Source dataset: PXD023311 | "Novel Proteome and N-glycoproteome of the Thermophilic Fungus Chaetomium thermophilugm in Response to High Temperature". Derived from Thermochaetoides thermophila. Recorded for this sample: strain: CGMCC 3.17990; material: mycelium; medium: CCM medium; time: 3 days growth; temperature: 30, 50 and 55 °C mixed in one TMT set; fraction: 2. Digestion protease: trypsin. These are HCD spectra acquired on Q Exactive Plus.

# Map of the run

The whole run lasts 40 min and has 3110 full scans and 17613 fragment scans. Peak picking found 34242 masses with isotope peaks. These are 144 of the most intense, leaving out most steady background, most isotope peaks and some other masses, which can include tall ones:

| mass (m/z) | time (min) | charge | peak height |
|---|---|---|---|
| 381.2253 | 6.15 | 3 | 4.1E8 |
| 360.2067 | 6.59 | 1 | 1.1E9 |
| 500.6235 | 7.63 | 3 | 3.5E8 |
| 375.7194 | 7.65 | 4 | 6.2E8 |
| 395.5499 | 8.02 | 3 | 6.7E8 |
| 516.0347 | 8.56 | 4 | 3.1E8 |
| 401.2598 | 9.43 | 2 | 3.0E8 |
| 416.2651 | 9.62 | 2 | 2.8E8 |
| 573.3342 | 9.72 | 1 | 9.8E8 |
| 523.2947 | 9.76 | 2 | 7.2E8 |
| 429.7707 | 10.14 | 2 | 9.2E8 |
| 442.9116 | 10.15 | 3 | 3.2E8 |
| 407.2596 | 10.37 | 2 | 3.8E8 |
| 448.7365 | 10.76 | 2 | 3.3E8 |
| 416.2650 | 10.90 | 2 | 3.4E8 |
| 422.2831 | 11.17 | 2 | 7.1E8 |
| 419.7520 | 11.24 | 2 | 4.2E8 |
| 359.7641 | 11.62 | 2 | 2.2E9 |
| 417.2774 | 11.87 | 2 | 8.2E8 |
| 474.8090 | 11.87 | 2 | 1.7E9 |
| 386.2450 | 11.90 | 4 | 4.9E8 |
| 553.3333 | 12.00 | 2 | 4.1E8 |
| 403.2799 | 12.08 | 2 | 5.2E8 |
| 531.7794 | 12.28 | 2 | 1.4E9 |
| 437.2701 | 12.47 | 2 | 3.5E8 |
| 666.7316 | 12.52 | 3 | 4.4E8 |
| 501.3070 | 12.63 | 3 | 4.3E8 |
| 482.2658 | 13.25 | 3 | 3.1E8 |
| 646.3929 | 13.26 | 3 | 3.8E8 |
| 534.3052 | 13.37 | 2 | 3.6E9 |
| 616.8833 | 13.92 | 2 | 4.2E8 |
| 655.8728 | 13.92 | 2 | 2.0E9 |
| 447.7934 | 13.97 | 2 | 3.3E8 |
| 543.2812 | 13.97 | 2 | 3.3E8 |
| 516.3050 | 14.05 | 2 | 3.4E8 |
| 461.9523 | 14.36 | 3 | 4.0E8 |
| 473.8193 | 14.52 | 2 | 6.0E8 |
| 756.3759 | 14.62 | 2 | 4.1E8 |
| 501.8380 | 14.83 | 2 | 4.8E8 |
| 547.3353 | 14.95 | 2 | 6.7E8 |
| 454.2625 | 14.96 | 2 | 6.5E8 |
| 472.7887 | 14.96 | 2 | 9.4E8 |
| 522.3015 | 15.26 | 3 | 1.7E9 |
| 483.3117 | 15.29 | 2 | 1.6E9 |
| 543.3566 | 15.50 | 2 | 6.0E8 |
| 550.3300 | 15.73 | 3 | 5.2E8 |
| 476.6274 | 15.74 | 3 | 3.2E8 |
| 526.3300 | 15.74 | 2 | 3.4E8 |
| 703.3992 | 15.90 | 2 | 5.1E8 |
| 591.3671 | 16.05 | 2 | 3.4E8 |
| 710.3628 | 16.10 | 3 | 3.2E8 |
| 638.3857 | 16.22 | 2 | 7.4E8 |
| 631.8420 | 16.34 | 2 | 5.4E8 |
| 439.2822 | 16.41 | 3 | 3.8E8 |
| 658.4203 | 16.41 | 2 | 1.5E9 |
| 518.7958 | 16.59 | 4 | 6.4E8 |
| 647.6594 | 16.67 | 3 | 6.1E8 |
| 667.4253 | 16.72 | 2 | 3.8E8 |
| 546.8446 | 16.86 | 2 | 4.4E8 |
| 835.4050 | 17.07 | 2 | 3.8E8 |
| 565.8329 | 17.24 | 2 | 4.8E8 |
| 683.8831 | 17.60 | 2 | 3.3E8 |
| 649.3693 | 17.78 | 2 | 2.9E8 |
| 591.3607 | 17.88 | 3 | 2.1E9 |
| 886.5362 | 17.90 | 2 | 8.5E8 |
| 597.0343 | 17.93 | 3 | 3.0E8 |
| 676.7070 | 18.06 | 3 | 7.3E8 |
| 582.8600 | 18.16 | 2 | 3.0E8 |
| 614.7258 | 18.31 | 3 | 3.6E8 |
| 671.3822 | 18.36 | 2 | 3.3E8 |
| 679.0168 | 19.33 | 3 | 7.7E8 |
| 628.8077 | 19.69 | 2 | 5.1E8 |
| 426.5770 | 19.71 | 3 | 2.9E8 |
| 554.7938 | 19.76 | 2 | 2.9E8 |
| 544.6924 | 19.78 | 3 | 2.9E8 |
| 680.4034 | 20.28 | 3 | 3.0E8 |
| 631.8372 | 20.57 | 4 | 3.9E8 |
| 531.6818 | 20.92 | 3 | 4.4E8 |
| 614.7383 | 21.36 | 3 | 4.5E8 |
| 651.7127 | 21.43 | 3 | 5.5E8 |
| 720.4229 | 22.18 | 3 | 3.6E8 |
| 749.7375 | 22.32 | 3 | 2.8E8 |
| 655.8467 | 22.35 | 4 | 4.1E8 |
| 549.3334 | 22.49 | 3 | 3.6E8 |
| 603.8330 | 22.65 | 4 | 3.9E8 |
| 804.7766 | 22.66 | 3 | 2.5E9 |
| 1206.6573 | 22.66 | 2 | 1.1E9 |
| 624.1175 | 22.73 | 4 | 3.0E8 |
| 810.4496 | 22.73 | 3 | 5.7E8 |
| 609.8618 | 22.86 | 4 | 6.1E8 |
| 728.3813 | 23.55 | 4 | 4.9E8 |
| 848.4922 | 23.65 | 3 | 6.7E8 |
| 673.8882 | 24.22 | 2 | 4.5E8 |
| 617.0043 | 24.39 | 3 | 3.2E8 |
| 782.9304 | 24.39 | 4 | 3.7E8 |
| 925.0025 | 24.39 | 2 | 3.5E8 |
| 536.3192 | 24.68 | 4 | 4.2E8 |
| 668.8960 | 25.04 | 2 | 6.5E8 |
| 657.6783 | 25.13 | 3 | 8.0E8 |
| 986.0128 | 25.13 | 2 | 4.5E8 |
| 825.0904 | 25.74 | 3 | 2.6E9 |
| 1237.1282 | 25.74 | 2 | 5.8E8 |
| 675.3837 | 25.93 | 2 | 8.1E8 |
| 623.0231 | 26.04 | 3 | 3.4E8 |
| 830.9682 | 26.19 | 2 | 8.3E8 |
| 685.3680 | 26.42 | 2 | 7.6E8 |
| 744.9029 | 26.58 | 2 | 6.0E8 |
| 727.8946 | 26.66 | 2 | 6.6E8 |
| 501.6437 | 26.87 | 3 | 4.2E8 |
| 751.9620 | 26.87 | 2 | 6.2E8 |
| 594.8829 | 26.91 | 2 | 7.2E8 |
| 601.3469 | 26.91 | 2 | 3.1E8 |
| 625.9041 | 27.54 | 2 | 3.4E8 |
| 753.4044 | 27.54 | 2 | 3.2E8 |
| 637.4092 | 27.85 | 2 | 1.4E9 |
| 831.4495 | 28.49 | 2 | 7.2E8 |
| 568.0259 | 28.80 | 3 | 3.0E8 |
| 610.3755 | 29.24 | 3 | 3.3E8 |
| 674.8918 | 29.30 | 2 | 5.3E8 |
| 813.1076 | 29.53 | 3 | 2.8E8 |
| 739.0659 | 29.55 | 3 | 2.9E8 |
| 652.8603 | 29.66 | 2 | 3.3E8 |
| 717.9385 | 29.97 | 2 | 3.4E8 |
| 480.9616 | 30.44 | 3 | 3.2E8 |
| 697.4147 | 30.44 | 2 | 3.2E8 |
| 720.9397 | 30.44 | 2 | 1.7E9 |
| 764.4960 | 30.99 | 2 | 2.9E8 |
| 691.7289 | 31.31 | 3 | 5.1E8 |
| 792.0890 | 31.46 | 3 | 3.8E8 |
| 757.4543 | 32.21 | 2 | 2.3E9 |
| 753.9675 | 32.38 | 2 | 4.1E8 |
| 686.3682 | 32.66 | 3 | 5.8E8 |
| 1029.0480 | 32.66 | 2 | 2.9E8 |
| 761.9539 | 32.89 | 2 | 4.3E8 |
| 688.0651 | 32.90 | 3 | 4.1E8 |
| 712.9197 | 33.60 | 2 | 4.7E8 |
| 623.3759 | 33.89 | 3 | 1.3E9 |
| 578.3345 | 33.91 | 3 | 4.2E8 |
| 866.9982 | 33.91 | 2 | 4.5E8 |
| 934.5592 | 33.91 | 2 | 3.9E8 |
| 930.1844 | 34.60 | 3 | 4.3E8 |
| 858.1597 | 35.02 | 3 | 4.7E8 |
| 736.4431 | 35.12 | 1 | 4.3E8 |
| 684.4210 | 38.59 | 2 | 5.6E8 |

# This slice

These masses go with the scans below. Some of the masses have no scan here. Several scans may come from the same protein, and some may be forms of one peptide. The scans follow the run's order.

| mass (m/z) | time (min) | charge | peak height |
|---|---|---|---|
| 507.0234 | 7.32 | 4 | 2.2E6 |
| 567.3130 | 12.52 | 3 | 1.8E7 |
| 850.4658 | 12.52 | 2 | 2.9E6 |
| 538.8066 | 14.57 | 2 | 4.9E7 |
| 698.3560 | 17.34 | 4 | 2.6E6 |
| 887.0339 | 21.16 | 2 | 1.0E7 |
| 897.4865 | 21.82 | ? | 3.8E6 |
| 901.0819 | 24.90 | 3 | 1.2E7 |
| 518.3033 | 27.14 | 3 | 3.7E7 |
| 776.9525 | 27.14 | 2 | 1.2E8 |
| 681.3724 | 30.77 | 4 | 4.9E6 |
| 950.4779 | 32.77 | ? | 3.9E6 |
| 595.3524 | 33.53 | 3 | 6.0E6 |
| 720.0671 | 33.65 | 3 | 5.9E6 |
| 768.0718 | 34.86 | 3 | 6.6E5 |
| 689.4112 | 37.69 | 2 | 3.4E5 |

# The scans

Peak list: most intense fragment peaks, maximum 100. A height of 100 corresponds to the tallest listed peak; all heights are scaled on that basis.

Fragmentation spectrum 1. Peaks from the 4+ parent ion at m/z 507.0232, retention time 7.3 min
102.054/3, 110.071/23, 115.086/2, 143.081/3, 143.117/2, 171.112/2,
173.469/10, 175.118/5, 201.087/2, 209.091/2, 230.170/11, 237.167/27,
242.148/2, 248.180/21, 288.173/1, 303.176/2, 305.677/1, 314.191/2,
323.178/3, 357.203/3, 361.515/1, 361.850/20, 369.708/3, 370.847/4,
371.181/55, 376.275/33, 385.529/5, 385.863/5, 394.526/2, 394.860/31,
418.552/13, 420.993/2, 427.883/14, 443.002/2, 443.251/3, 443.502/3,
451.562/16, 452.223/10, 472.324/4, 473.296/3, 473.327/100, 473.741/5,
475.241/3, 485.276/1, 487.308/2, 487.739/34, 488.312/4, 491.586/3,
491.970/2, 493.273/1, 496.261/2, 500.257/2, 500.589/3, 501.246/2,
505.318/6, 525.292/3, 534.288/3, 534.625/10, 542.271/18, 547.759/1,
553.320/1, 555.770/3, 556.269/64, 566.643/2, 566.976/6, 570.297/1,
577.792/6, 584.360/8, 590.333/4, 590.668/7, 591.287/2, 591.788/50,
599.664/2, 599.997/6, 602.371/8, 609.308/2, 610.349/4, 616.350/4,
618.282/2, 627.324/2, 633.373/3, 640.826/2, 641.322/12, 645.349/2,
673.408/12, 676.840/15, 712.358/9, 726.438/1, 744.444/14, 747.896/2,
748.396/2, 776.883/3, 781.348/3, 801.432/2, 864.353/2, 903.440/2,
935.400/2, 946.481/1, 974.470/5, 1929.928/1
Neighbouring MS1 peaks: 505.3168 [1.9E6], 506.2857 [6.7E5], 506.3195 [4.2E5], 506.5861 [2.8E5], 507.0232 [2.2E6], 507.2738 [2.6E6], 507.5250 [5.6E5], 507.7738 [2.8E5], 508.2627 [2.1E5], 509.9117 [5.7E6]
Annotated peaks:
m/z 376.275: y1
m/z 473.327: y2
m/z 237.167: y2 2+
m/z 602.371: y3
m/z 673.408: y4
m/z 744.444: y5
m/z 645.349: b3
m/z 323.178: b3 2+
m/z 903.440: b5
m/z 452.223: b5 2+
m/z 974.470: b6
m/z 487.739: b6 2+
m/z 556.269: b7 2+
m/z 371.181: b7 3+
m/z 591.788: b8 2+
m/z 394.860: b8 3+
m/z 641.322: b9 2+
m/z 427.883: b9 3+
m/z 676.840: b10 2+
m/z 451.562: b10 3+
m/z 712.358: b11 2+
m/z 475.241: b11 3+
m/z 776.883: b12 2+
m/z 584.360: y3-H2O
m/z 726.438: y5-H2O
m/z 547.759: b7-NH3 2+
m/z 946.481: a6
m/z 115.086: int(AA-CO)
m/z 143.081: int(AA)
m/z 143.117: int(AV-CO)
m/z 171.112: int(AV)
m/z 201.087: int(EA)
m/z 242.148: int(AVA)
m/z 102.054: immonium E
m/z 110.071: immonium H
m/z 230.170: whole tag
Best candidate: [TMT6plex]-RSD[Carbamidomethyl]EEAHAVAAEPK[TMT6plex] [70%]

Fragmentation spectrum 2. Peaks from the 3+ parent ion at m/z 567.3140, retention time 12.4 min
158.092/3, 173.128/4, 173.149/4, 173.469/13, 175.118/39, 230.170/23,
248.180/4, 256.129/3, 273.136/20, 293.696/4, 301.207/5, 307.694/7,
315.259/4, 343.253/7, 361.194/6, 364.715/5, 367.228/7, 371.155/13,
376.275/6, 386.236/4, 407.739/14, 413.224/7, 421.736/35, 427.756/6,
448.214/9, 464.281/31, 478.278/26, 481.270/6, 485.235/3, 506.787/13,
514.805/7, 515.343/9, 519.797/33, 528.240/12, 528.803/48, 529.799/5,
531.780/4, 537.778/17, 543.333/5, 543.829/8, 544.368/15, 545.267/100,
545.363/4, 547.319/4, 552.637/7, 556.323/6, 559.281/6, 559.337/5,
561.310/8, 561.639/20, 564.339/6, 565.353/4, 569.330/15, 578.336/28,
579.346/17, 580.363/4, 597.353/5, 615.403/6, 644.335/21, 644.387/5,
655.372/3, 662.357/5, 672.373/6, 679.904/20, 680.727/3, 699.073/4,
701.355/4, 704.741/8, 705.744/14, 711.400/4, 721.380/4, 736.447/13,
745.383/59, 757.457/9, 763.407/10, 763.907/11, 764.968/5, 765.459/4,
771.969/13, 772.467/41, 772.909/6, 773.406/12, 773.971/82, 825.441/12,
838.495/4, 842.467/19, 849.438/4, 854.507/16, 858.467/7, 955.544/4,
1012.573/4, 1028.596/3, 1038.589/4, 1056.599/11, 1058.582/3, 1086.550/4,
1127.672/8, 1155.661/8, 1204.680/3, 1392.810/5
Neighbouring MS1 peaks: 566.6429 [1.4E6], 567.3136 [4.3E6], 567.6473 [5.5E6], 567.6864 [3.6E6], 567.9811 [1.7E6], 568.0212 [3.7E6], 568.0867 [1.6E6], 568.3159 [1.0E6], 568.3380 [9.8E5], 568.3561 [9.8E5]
Annotated peaks:
m/z 175.118: y1
m/z 448.214: y4
m/z 545.267: y5
m/z 273.136: y5 2+
m/z 644.335: y6
m/z 745.383: y7
m/z 858.467: y8
m/z 1086.550: y10
m/z 307.694: b3 2+
m/z 364.715: b4 2+
m/z 842.467: b5
m/z 421.736: b5 2+
m/z 955.544: b6
m/z 478.278: b6 2+
m/z 1056.599: b7
m/z 528.803: b7 2+
m/z 1155.661: b8
m/z 578.336: b8 2+
m/z 655.372: b10 2+
m/z 763.407: b12 2+
m/z 158.092: y1-NH3
m/z 528.240: y5-NH3
m/z 597.353: b3-NH3
m/z 711.400: b4-NH3
m/z 825.441: b5-NH3
m/z 413.224: b5-NH3 2+
m/z 1038.589: b7-H2O
m/z 519.797: b7-H2O 2+
m/z 569.330: b8-H2O 2+
m/z 1028.596: a7
m/z 1127.672: a8
m/z 561.310: prec-H2O 3+
m/z 561.639: prec-NH3 3+
m/z 256.129: int(PGT)
m/z 371.155: int(PGTD)
m/z 230.170: whole tag
m/z 763.907: b12 2+ isotope
Best candidate: [TMT6plex]-RVENNITVPGTDR [99%]

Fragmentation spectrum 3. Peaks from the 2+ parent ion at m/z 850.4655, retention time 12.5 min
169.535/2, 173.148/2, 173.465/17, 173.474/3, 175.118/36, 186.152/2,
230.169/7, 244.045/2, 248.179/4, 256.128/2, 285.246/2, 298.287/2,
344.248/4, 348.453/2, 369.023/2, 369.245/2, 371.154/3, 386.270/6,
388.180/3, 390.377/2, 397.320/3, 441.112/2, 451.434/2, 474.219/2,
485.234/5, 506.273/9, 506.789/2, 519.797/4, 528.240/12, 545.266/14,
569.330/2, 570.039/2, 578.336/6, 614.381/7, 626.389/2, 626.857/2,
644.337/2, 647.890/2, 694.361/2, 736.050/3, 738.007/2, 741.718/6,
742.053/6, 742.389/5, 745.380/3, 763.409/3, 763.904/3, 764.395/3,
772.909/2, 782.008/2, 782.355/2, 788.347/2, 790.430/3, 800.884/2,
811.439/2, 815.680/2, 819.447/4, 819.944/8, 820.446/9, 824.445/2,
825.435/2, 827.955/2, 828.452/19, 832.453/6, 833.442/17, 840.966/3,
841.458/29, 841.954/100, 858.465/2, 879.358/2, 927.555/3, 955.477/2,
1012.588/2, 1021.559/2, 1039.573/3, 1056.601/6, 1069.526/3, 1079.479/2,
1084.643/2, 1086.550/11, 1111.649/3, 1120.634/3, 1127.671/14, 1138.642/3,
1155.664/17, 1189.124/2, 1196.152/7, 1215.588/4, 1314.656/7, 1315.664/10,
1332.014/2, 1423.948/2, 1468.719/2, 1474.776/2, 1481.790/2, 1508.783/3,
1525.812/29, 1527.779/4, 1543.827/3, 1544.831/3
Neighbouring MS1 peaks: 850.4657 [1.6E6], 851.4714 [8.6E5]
The same neutral mass as scan 2, at another charge and at about the same time. Recurring here: scan 2's b8 2+, b12 2+, y1, y5, y6, y7, y8 and y10.
Annotated peaks:
m/z 175.118: y1
m/z 545.266: y5
m/z 644.337: y6
m/z 745.380: y7
m/z 858.465: y8
m/z 1086.550: y10
m/z 1215.588: y11
m/z 1314.656: y12
m/z 386.270: b1
m/z 614.381: b3
m/z 1056.601: b7
m/z 1155.664: b8
m/z 578.336: b8 2+
m/z 626.857: b9 2+
m/z 1525.812: b12
m/z 763.409: b12 2+
m/z 528.240: y5-NH3
m/z 955.477: y9-NH3
m/z 1069.526: y10-NH3
m/z 825.435: b5-NH3
m/z 1039.573: b7-NH3
m/z 519.797: b7-H2O 2+
m/z 1138.642: b8-NH3
m/z 569.330: b8-H2O 2+
m/z 1508.783: b12-NH3
m/z 1127.671: a8
m/z 841.458: prec-H2O 2+
m/z 841.954: prec-NH3 2+
m/z 256.128: int(PGT)
m/z 371.154: int(PGTD)
m/z 230.169: whole tag
m/z 763.904: b12 2+ isotope
m/z 1315.664: y12 isotope
Best candidate: [TMT6plex]-RVENNITVPGTDR [99%]

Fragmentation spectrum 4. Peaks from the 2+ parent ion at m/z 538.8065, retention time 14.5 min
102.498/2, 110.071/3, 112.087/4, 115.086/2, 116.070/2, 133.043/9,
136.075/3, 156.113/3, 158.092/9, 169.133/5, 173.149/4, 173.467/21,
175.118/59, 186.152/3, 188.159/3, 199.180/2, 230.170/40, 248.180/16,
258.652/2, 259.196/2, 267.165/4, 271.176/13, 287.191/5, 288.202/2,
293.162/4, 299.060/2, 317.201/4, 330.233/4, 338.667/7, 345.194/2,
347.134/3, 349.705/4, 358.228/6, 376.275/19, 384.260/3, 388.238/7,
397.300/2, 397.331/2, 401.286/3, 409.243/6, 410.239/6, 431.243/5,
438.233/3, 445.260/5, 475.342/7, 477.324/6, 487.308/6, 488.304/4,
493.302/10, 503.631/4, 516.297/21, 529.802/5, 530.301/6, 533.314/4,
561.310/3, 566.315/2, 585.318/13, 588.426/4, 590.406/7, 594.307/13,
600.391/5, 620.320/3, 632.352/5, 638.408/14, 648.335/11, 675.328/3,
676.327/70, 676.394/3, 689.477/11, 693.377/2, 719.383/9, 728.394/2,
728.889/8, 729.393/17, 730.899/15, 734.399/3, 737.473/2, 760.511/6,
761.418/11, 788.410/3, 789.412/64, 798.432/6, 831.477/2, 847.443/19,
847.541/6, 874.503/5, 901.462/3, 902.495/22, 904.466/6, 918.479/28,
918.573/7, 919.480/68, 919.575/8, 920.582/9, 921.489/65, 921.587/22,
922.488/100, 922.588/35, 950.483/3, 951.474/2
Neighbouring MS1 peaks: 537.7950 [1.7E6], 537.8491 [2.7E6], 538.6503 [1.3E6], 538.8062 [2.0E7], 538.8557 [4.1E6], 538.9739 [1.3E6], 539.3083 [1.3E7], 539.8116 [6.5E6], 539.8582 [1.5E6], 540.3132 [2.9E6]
Annotated peaks:
m/z 175.118: y1
m/z 288.202: y2
m/z 401.286: y3
m/z 561.310: y4
m/z 632.352: y5
m/z 719.383: y6
m/z 287.191: b1
m/z 358.228: b2
m/z 445.260: b3
m/z 516.297: b4
m/z 676.327: b5
m/z 789.412: b6
m/z 902.495: b7
m/z 158.092: y1-NH3
m/z 271.176: y2-NH3
m/z 384.260: y3-NH3
m/z 259.196: a1
m/z 330.233: a2
m/z 488.304: a4
m/z 648.335: a5
m/z 761.418: a6
m/z 874.503: a7
m/z 529.802: prec-H2O 2+
m/z 112.087: immonium R-NH3
m/z 133.043: immonium C(cam)
m/z 230.170: whole tag
m/z 530.301: prec-H2O 2+ isotope
Best candidate: [TMT6plex]-GASAC[Carbamidomethyl]LLR [99%]

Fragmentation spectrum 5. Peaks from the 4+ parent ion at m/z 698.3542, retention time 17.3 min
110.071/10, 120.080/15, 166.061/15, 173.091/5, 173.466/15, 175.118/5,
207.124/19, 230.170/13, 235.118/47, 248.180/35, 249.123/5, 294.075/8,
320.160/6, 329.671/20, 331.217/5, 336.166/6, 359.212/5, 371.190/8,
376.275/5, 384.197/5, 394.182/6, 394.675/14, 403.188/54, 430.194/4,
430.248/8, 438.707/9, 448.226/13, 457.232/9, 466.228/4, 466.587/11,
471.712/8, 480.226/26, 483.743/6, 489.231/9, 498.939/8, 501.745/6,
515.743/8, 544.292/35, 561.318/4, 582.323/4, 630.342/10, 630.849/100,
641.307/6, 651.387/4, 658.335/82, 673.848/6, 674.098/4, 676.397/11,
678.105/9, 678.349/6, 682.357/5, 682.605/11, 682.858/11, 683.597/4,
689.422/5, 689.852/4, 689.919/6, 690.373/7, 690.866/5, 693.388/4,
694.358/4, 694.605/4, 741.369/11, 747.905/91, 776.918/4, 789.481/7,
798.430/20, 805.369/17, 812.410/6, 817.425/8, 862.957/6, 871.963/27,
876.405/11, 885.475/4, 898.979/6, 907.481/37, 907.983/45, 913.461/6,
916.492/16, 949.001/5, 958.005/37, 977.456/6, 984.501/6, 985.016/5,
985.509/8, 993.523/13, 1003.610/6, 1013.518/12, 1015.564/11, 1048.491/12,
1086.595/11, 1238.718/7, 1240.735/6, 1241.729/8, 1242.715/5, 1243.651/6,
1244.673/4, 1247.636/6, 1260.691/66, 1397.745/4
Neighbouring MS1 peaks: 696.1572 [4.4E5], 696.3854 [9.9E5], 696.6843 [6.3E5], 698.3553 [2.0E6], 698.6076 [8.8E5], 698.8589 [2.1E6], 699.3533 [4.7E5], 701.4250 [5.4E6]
Annotated peaks: no ion series assigned
Best candidate: unassigned

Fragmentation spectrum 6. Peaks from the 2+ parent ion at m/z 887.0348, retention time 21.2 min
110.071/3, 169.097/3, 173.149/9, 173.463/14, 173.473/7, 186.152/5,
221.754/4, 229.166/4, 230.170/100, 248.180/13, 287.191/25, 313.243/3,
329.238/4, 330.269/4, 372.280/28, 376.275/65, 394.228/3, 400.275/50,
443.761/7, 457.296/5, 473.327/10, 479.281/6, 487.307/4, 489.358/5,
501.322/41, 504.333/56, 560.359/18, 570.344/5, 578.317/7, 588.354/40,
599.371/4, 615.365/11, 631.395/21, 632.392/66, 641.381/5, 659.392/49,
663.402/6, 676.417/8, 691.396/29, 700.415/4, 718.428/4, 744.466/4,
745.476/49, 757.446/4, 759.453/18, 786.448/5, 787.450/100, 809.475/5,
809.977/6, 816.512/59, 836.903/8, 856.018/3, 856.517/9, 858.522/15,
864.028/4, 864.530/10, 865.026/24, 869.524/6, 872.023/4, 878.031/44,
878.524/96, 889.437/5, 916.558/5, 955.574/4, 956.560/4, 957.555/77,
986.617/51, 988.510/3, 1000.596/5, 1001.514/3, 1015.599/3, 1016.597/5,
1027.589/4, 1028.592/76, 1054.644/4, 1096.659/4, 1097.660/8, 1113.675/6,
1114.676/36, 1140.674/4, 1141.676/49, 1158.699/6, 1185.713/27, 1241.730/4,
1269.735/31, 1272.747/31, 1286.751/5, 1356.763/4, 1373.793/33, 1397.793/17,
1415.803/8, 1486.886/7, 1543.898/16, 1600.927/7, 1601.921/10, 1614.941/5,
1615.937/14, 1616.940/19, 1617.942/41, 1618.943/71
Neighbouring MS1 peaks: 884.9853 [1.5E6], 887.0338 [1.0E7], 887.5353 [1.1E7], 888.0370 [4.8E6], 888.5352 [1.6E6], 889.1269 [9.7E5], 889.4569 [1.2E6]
Annotated peaks:
m/z 376.275: y1
m/z 504.333: y2
m/z 632.392: y3
m/z 745.476: y4
m/z 816.512: y5
m/z 986.617: y7
m/z 1114.676: y8
m/z 1185.713: y9
m/z 1272.747: y10
m/z 1373.793: y11
m/z 1486.886: y12
m/z 287.191: b1
m/z 400.275: b2
m/z 501.322: b3
m/z 588.354: b4
m/z 659.392: b5
m/z 787.450: b6
m/z 957.555: b8
m/z 1028.592: b9
m/z 1141.676: b10
m/z 1269.735: b11
m/z 1397.793: b12
m/z 487.307: y2-NH3
m/z 615.365: y3-NH3
m/z 1097.660: y8-NH3
m/z 1356.763: y11-NH3
m/z 570.344: b4-H2O
m/z 641.381: b5-H2O
m/z 372.280: a2
m/z 473.327: a3
m/z 631.395: a5
m/z 759.453: a6
m/z 1000.596: a9
m/z 1113.675: a10
m/z 878.031: prec-H2O 2+
m/z 878.524: prec-NH3 2+
m/z 230.170: whole tag
Best candidate: [TMT6plex]-GLTSAQVAALQQK[TMT6plex] [99%]
Probable co-eluting peptide: [TMT6plex]-VAGAATGVVVASPSK[TMT6plex] [z=2] - b3 457.296, y3 560.359, b5 599.371, b6 700.415, y5 718.428, b9 955.574, b10 1054.644

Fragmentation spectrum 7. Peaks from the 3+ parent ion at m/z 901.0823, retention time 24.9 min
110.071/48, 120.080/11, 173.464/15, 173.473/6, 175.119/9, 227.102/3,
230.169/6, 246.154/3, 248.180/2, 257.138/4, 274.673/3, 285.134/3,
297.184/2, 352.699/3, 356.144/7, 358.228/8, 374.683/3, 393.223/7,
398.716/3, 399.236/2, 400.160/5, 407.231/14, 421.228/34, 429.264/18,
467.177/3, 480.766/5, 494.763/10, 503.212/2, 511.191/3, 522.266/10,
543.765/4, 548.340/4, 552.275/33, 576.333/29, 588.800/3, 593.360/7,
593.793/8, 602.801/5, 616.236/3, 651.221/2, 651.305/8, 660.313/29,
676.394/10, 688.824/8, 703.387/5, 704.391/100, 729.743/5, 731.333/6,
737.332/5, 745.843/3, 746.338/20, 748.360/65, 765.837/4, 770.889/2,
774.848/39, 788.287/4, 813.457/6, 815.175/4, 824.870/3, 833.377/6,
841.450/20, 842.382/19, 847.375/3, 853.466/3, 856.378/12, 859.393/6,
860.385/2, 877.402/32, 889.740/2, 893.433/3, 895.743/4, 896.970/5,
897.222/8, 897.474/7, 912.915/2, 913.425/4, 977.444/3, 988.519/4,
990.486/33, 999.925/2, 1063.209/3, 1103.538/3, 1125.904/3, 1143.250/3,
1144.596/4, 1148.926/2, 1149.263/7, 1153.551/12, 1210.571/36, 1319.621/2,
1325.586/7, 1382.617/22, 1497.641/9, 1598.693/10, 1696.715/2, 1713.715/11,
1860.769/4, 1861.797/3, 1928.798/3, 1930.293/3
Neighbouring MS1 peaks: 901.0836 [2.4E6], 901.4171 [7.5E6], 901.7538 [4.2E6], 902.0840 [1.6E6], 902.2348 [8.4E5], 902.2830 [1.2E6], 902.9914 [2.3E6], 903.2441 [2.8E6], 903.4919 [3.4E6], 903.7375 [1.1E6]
Annotated peaks:
m/z 175.119: y1
m/z 246.154: y2
m/z 393.223: y3
m/z 522.266: y4
m/z 651.305: y5
m/z 748.360: y6
m/z 374.683: y6 2+
m/z 877.402: y7
m/z 990.486: y8
m/z 1153.551: y9
m/z 1210.571: y10
m/z 1325.586: y11
m/z 1382.617: y12
m/z 1497.641: y13
m/z 1598.693: y14
m/z 1713.715: y15
m/z 358.228: b1
m/z 429.264: b2
m/z 576.333: b3
m/z 704.391: b4
m/z 841.450: b5
m/z 421.228: b5 2+
m/z 988.519: b6
m/z 494.763: b6 2+
m/z 1103.538: b7
m/z 552.275: b7 2+
m/z 602.801: b8 2+
m/z 1319.621: b9
m/z 660.313: b9 2+
m/z 688.824: b10 2+
m/z 746.338: b11 2+
m/z 774.848: b12 2+
m/z 856.378: b13 2+
m/z 912.915: b14 2+
m/z 977.444: b15 2+
m/z 731.333: y6-NH3
m/z 859.393: y7-H2O
m/z 543.765: b7-NH3 2+
m/z 593.793: b8-H2O 2+
m/z 737.332: b11-H2O 2+
m/z 765.837: b12-H2O 2+
m/z 847.375: b13-H2O 2+
m/z 548.340: a3
m/z 676.394: a4
m/z 813.457: a5
m/z 227.102: int(EP)
m/z 257.138: int(HF-CO)
m/z 285.134: int(HF)
m/z 356.144: int(EPE)
m/z 400.160: int(HFD)
m/z 503.212: int(PEEF)
m/z 110.071: immonium H
m/z 120.080: immonium F
m/z 230.169: whole tag
Best candidate: [TMT6plex]-QAFQHFDTDGDGYIEPEEFAR [99%]

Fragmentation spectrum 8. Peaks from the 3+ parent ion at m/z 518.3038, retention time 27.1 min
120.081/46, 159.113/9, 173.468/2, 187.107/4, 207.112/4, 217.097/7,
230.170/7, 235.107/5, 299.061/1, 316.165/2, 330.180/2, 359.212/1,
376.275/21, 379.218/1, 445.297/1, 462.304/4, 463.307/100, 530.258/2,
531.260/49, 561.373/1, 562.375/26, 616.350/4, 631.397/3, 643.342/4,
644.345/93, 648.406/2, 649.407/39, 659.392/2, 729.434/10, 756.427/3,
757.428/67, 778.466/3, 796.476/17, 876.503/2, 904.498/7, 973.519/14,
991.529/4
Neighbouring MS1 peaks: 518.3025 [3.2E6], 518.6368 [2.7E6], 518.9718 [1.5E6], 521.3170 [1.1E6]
Annotated peaks:
m/z 376.275: y1
m/z 463.307: y2
m/z 562.375: y3
m/z 649.407: y4
m/z 796.476: y5
m/z 359.212: b1
m/z 531.260: b3
m/z 644.345: b4
m/z 757.428: b5
m/z 904.498: b6
m/z 991.529: b7
m/z 445.297: y2-H2O
m/z 631.397: y4-H2O
m/z 778.466: y5-H2O
m/z 973.519: b7-H2O
m/z 616.350: a4
m/z 729.434: a5
m/z 876.503: a6
m/z 159.113: int(SV-CO)
m/z 187.107: int(SV)
m/z 207.112: int(FS-CO)
m/z 217.097: int(FS-H2O)
m/z 235.107: int(FS)
m/z 120.081: immonium F
m/z 230.170: whole tag
Best candidate: [TMT6plex]-EGDLIFSVSK[TMT6plex] [99%]

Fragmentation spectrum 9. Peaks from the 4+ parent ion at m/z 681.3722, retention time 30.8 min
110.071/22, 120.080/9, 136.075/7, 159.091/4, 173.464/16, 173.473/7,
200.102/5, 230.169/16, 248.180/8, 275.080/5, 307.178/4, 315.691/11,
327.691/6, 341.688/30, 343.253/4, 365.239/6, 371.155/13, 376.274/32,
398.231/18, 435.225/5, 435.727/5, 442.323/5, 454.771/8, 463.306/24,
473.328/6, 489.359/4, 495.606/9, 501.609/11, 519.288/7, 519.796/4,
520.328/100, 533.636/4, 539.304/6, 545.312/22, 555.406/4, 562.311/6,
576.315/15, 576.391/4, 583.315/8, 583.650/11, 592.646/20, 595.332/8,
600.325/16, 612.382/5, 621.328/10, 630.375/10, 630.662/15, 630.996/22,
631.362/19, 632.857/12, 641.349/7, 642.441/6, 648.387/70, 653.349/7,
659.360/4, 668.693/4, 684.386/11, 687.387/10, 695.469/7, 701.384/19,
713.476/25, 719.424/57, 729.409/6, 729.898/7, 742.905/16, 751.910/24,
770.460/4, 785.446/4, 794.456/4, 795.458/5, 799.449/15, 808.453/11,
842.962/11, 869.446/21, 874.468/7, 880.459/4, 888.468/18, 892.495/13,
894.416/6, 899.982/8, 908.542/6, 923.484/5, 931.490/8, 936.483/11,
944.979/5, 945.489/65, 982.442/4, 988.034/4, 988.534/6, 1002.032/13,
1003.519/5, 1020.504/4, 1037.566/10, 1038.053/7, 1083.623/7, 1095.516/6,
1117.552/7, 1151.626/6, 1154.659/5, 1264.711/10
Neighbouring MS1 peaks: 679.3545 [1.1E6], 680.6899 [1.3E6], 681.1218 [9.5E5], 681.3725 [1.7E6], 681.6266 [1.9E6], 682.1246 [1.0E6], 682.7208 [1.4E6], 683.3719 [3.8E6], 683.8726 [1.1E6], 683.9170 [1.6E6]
Annotated peaks:
m/z 376.274: y1
m/z 463.306: y2
m/z 520.328: y3
m/z 648.387: y4
m/z 719.424: y5
m/z 343.253: b1
m/z 545.312: b3
m/z 341.688: b4 2+
m/z 795.458: b5
m/z 398.231: b5 2+
m/z 908.542: b6
m/z 454.771: b6 2+
m/z 1151.626: b8
m/z 576.315: b8 2+
m/z 1264.711: b9
m/z 632.857: b9 2+
m/z 701.384: b10 2+
m/z 751.910: b11 2+
m/z 501.609: b11 3+
m/z 808.453: b12 2+
m/z 539.304: b12 3+
m/z 888.468: b13 2+
m/z 592.646: b13 3+
m/z 945.489: b14 2+
m/z 630.662: b14 3+
m/z 1002.032: b15 2+
m/z 630.375: y4-H2O
m/z 631.362: y4-NH3
m/z 315.691: y4-H2O 2+
m/z 742.905: b11-H2O 2+
m/z 799.449: b12-H2O 2+
m/z 936.483: b14-H2O 2+
m/z 200.102: int(AQ)
m/z 275.080: int(C[Carbamidomethyl]N)
m/z 110.071: immonium H
m/z 230.169: whole tag
m/z 630.996: b14 3+ isotope
Best candidate: [TMT6plex]-LSDHLLENLHTLC[Carbamidomethyl]NIAQGSK[TMT6plex] as its M+1 isotope [99%]

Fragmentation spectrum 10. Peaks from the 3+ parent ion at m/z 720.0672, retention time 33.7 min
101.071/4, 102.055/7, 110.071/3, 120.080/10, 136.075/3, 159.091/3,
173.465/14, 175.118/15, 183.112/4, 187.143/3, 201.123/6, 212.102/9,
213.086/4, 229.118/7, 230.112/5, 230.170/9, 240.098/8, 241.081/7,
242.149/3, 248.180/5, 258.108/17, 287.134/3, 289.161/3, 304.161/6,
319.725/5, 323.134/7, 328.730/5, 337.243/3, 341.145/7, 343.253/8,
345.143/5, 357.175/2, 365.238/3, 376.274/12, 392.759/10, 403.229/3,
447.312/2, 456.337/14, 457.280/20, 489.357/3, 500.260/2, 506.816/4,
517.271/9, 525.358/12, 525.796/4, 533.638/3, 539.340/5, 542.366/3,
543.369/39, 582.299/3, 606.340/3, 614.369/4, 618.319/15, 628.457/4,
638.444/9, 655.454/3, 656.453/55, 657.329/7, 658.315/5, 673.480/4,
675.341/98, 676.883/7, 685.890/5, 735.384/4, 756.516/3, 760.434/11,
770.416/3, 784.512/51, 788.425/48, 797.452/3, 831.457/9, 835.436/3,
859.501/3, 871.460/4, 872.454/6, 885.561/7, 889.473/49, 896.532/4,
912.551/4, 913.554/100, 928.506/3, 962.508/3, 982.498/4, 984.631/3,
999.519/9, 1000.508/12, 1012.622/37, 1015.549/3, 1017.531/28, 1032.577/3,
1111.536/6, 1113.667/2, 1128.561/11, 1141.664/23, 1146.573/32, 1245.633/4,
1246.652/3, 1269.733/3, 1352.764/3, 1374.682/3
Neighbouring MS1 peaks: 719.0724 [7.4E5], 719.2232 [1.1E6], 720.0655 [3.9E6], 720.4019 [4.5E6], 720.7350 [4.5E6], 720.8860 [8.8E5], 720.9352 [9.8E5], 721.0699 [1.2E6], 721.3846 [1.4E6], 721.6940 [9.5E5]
Annotated peaks:
m/z 175.118: y1
m/z 304.161: y2
m/z 403.229: y3
m/z 517.271: y4
m/z 618.319: y5
m/z 675.341: y6
m/z 788.425: y7
m/z 889.473: y8
m/z 1017.531: y9
m/z 1146.573: y10
m/z 1245.633: y11
m/z 1374.682: y12
m/z 343.253: b1
m/z 456.337: b2
m/z 543.369: b3
m/z 656.453: b4
m/z 784.512: b5
m/z 913.554: b6
m/z 1012.622: b7
m/z 1141.664: b8
m/z 1269.733: b9
m/z 287.134: y2-NH3
m/z 657.329: y6-H2O
m/z 658.315: y6-NH3
m/z 770.416: y7-H2O
m/z 871.460: y8-H2O
m/z 872.454: y8-NH3
m/z 999.519: y9-H2O
m/z 1000.508: y9-NH3
m/z 500.260: y9-H2O 2+
m/z 1128.561: y10-H2O
m/z 525.358: b3-H2O
m/z 638.444: b4-H2O
m/z 896.532: b6-NH3
m/z 1352.764: b10-H2O
m/z 628.457: a4
m/z 756.516: a5
m/z 885.561: a6
m/z 984.631: a7
m/z 1113.667: a8
m/z 183.112: int(LS-H2O)
m/z 201.123: int(LS)
m/z 212.102: int(QT-H2O)
m/z 229.118: int(EV)
m/z 230.112: int(QT)
m/z 240.098: int(QE-H2O)
m/z 242.149: int(IQ)
m/z 258.108: int(QE)
m/z 357.175: int(QEV)
m/z 101.071: immonium Q
m/z 102.055: immonium E
m/z 230.170: whole tag
Best candidate: [TMT6plex]-LLSIQEVEQTLGTNVER [99%]

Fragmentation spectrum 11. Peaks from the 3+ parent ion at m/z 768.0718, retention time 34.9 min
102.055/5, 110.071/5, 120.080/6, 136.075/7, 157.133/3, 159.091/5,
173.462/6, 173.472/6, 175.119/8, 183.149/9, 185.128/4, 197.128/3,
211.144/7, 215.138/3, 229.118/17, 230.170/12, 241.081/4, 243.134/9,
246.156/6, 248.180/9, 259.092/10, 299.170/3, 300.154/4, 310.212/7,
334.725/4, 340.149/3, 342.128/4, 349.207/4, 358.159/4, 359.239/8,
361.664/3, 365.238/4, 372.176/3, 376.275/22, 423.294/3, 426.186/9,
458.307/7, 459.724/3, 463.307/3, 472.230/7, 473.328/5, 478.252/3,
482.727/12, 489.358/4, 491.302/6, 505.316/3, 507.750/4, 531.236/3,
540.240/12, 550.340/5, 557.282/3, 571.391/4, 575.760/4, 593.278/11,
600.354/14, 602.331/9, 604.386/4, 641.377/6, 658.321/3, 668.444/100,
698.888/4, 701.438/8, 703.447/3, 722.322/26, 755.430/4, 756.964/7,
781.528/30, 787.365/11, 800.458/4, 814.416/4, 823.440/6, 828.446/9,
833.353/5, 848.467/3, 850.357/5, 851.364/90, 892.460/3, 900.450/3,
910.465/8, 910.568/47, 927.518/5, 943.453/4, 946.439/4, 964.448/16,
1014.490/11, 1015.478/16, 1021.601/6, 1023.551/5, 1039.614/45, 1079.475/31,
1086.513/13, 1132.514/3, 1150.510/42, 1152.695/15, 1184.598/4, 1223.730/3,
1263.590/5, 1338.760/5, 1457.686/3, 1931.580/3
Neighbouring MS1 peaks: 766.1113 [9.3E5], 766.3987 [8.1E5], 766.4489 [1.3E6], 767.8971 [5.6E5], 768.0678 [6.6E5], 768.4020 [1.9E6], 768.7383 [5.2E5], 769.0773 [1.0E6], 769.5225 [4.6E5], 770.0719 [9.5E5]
Annotated peaks:
m/z 175.119: y1
m/z 246.156: y2
m/z 359.239: y3
m/z 458.307: y4
m/z 571.391: y5
m/z 668.444: y6
m/z 334.725: y6 2+
m/z 781.528: y7
m/z 910.568: y8
m/z 1039.614: y9
m/z 1152.695: y10
m/z 1223.730: y11
m/z 1338.760: y12
m/z 478.252: b2
m/z 593.278: b3
m/z 722.322: b4
m/z 851.364: b5
m/z 964.448: b6
m/z 1079.475: b7
m/z 1150.510: b8
m/z 1263.590: b9
m/z 1021.601: y9-H2O
m/z 658.321: b4-CH4SO
m/z 787.365: b5-CH4SO
m/z 833.353: b5-H2O
m/z 900.450: b6-CH4SO
m/z 946.439: b6-H2O
m/z 1015.478: b7-CH4SO
m/z 1086.513: b8-CH4SO
m/z 1457.686: b11-CH4SO
m/z 349.207: a1
m/z 157.133: int(AL-CO)
m/z 183.149: int(LP-CO)
m/z 185.128: int(AL)
m/z 211.144: int(LP)
m/z 215.138: int(EI-CO)
m/z 229.118: int(ID)
m/z 241.081: int(EE-H2O)
m/z 243.134: int(EI)
m/z 259.092: int(EE)
m/z 300.154: int(IDA)
m/z 310.212: int(PLV)
m/z 340.149: int(EID-H2O)
m/z 358.159: int(EID)
m/z 372.176: int(EEI)
m/z 423.294: int(LPLV)
m/z 102.055: immonium E
m/z 230.170: whole tag
Best candidate: [TMT6plex]-M[Oxidation]TDEEIDALEELPLVIAR [99%]

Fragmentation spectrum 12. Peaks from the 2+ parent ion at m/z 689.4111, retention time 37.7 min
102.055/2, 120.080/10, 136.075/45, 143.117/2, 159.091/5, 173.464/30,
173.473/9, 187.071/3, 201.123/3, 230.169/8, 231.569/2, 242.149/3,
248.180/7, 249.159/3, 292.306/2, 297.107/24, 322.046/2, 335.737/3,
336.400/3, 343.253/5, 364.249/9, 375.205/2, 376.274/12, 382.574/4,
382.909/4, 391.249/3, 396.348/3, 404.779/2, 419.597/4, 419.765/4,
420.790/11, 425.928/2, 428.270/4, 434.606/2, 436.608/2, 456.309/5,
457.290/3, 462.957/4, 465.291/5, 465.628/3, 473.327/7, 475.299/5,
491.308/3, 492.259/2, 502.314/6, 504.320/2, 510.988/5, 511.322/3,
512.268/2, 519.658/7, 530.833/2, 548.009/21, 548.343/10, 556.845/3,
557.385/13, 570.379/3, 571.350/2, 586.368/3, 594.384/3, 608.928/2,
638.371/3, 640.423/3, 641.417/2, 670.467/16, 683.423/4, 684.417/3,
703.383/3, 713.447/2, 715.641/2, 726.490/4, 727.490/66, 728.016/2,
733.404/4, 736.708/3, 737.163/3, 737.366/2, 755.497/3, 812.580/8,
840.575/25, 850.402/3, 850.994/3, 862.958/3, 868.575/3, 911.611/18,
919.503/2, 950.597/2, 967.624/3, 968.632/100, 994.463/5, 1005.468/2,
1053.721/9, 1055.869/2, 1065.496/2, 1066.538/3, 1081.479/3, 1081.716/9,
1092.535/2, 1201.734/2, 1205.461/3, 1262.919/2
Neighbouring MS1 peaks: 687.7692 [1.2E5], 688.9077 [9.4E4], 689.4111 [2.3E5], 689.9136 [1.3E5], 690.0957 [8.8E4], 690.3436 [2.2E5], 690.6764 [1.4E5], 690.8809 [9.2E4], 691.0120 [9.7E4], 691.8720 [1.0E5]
Annotated peaks:
m/z 297.107: y2
m/z 343.253: b1
m/z 557.385: b3
m/z 670.467: b4
m/z 727.490: b5
m/z 840.575: b6
m/z 911.611: b7
m/z 968.632: b8
m/z 1081.716: b9
m/z 812.580: a6
m/z 1053.721: a9
m/z 242.149: int(GLA)
m/z 136.075: immonium Y
m/z 230.169: whole tag
Best candidate: [TMT6plex]-LTLLGLAGIYD [99%]

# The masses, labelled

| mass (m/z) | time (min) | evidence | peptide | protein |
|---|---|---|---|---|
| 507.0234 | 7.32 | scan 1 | [TMT6plex]-RSD[Carbamidomethyl]EEAHAVAAEPK[TMT6plex] (uncertain) | Mitochondrial aspartate-glutamate transporter AGC1 (G0SDU1), if the peptide is right |
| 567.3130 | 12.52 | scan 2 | [TMT6plex]-RVENNITVPGTDR | P-type Na(+) transporter (G0S451) |
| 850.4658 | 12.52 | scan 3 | [TMT6plex]-RVENNITVPGTDR | P-type Na(+) transporter (G0S451) |
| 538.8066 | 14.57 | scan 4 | [TMT6plex]-GASAC[Carbamidomethyl]LLR | Mitochondrial aspartate-glutamate transporter AGC1 (G0SDU1) |
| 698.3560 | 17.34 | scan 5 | not assigned | - |
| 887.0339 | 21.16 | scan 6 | [TMT6plex]-GLTSAQVAALQQK[TMT6plex] | P-type Na(+) transporter (G0S451) |
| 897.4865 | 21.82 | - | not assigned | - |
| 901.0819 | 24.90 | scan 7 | [TMT6plex]-QAFQHFDTDGDGYIEPEEFAR | Mitochondrial aspartate-glutamate transporter AGC1 (G0SDU1) |
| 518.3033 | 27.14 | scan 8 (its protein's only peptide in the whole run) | [TMT6plex]-EGDLIFSVSK[TMT6plex] | TIF34 (rests on one peptide) |
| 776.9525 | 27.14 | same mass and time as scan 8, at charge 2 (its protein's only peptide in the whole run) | [TMT6plex]-EGDLIFSVSK[TMT6plex] | TIF34 (rests on one peptide) |
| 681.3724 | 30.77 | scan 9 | [TMT6plex]-LSDHLLENLHTLC[Carbamidomethyl]NIAQGSK[TMT6plex] as its M+1 isotope | Mitochondrial aspartate-glutamate transporter AGC1 (G0SDU1) |
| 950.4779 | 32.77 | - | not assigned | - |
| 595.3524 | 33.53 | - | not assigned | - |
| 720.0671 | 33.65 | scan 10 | [TMT6plex]-LLSIQEVEQTLGTNVER | P-type Na(+) transporter (G0S451) |
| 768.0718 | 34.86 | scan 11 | [TMT6plex]-M[Oxidation]TDEEIDALEELPLVIAR | P-type Na(+) transporter (G0S451) |
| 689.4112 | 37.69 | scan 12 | [TMT6plex]-LTLLGLAGIYD | P-type Na(+) transporter (G0S451) |

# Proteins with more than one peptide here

- Scans 2, 3, 6, 10, 11 and 12: 5 peptides of P-type Na(+) transporter (CTHT_0030720, G0S451, Chaetomium thermophilum). These scans cover residues 11-40, 181-193, 663-673 and 739-756 of its 1158 residues.
- Scans 4, 7 and 9: 3 peptides of Mitochondrial aspartate-glutamate transporter AGC1 (CTHT_0052990, G0SDU1, Chaetomium thermophilum). These scans cover residues 181-201, 211-230 and 503-510 of its 698 residues. Scan 1 may belong here too.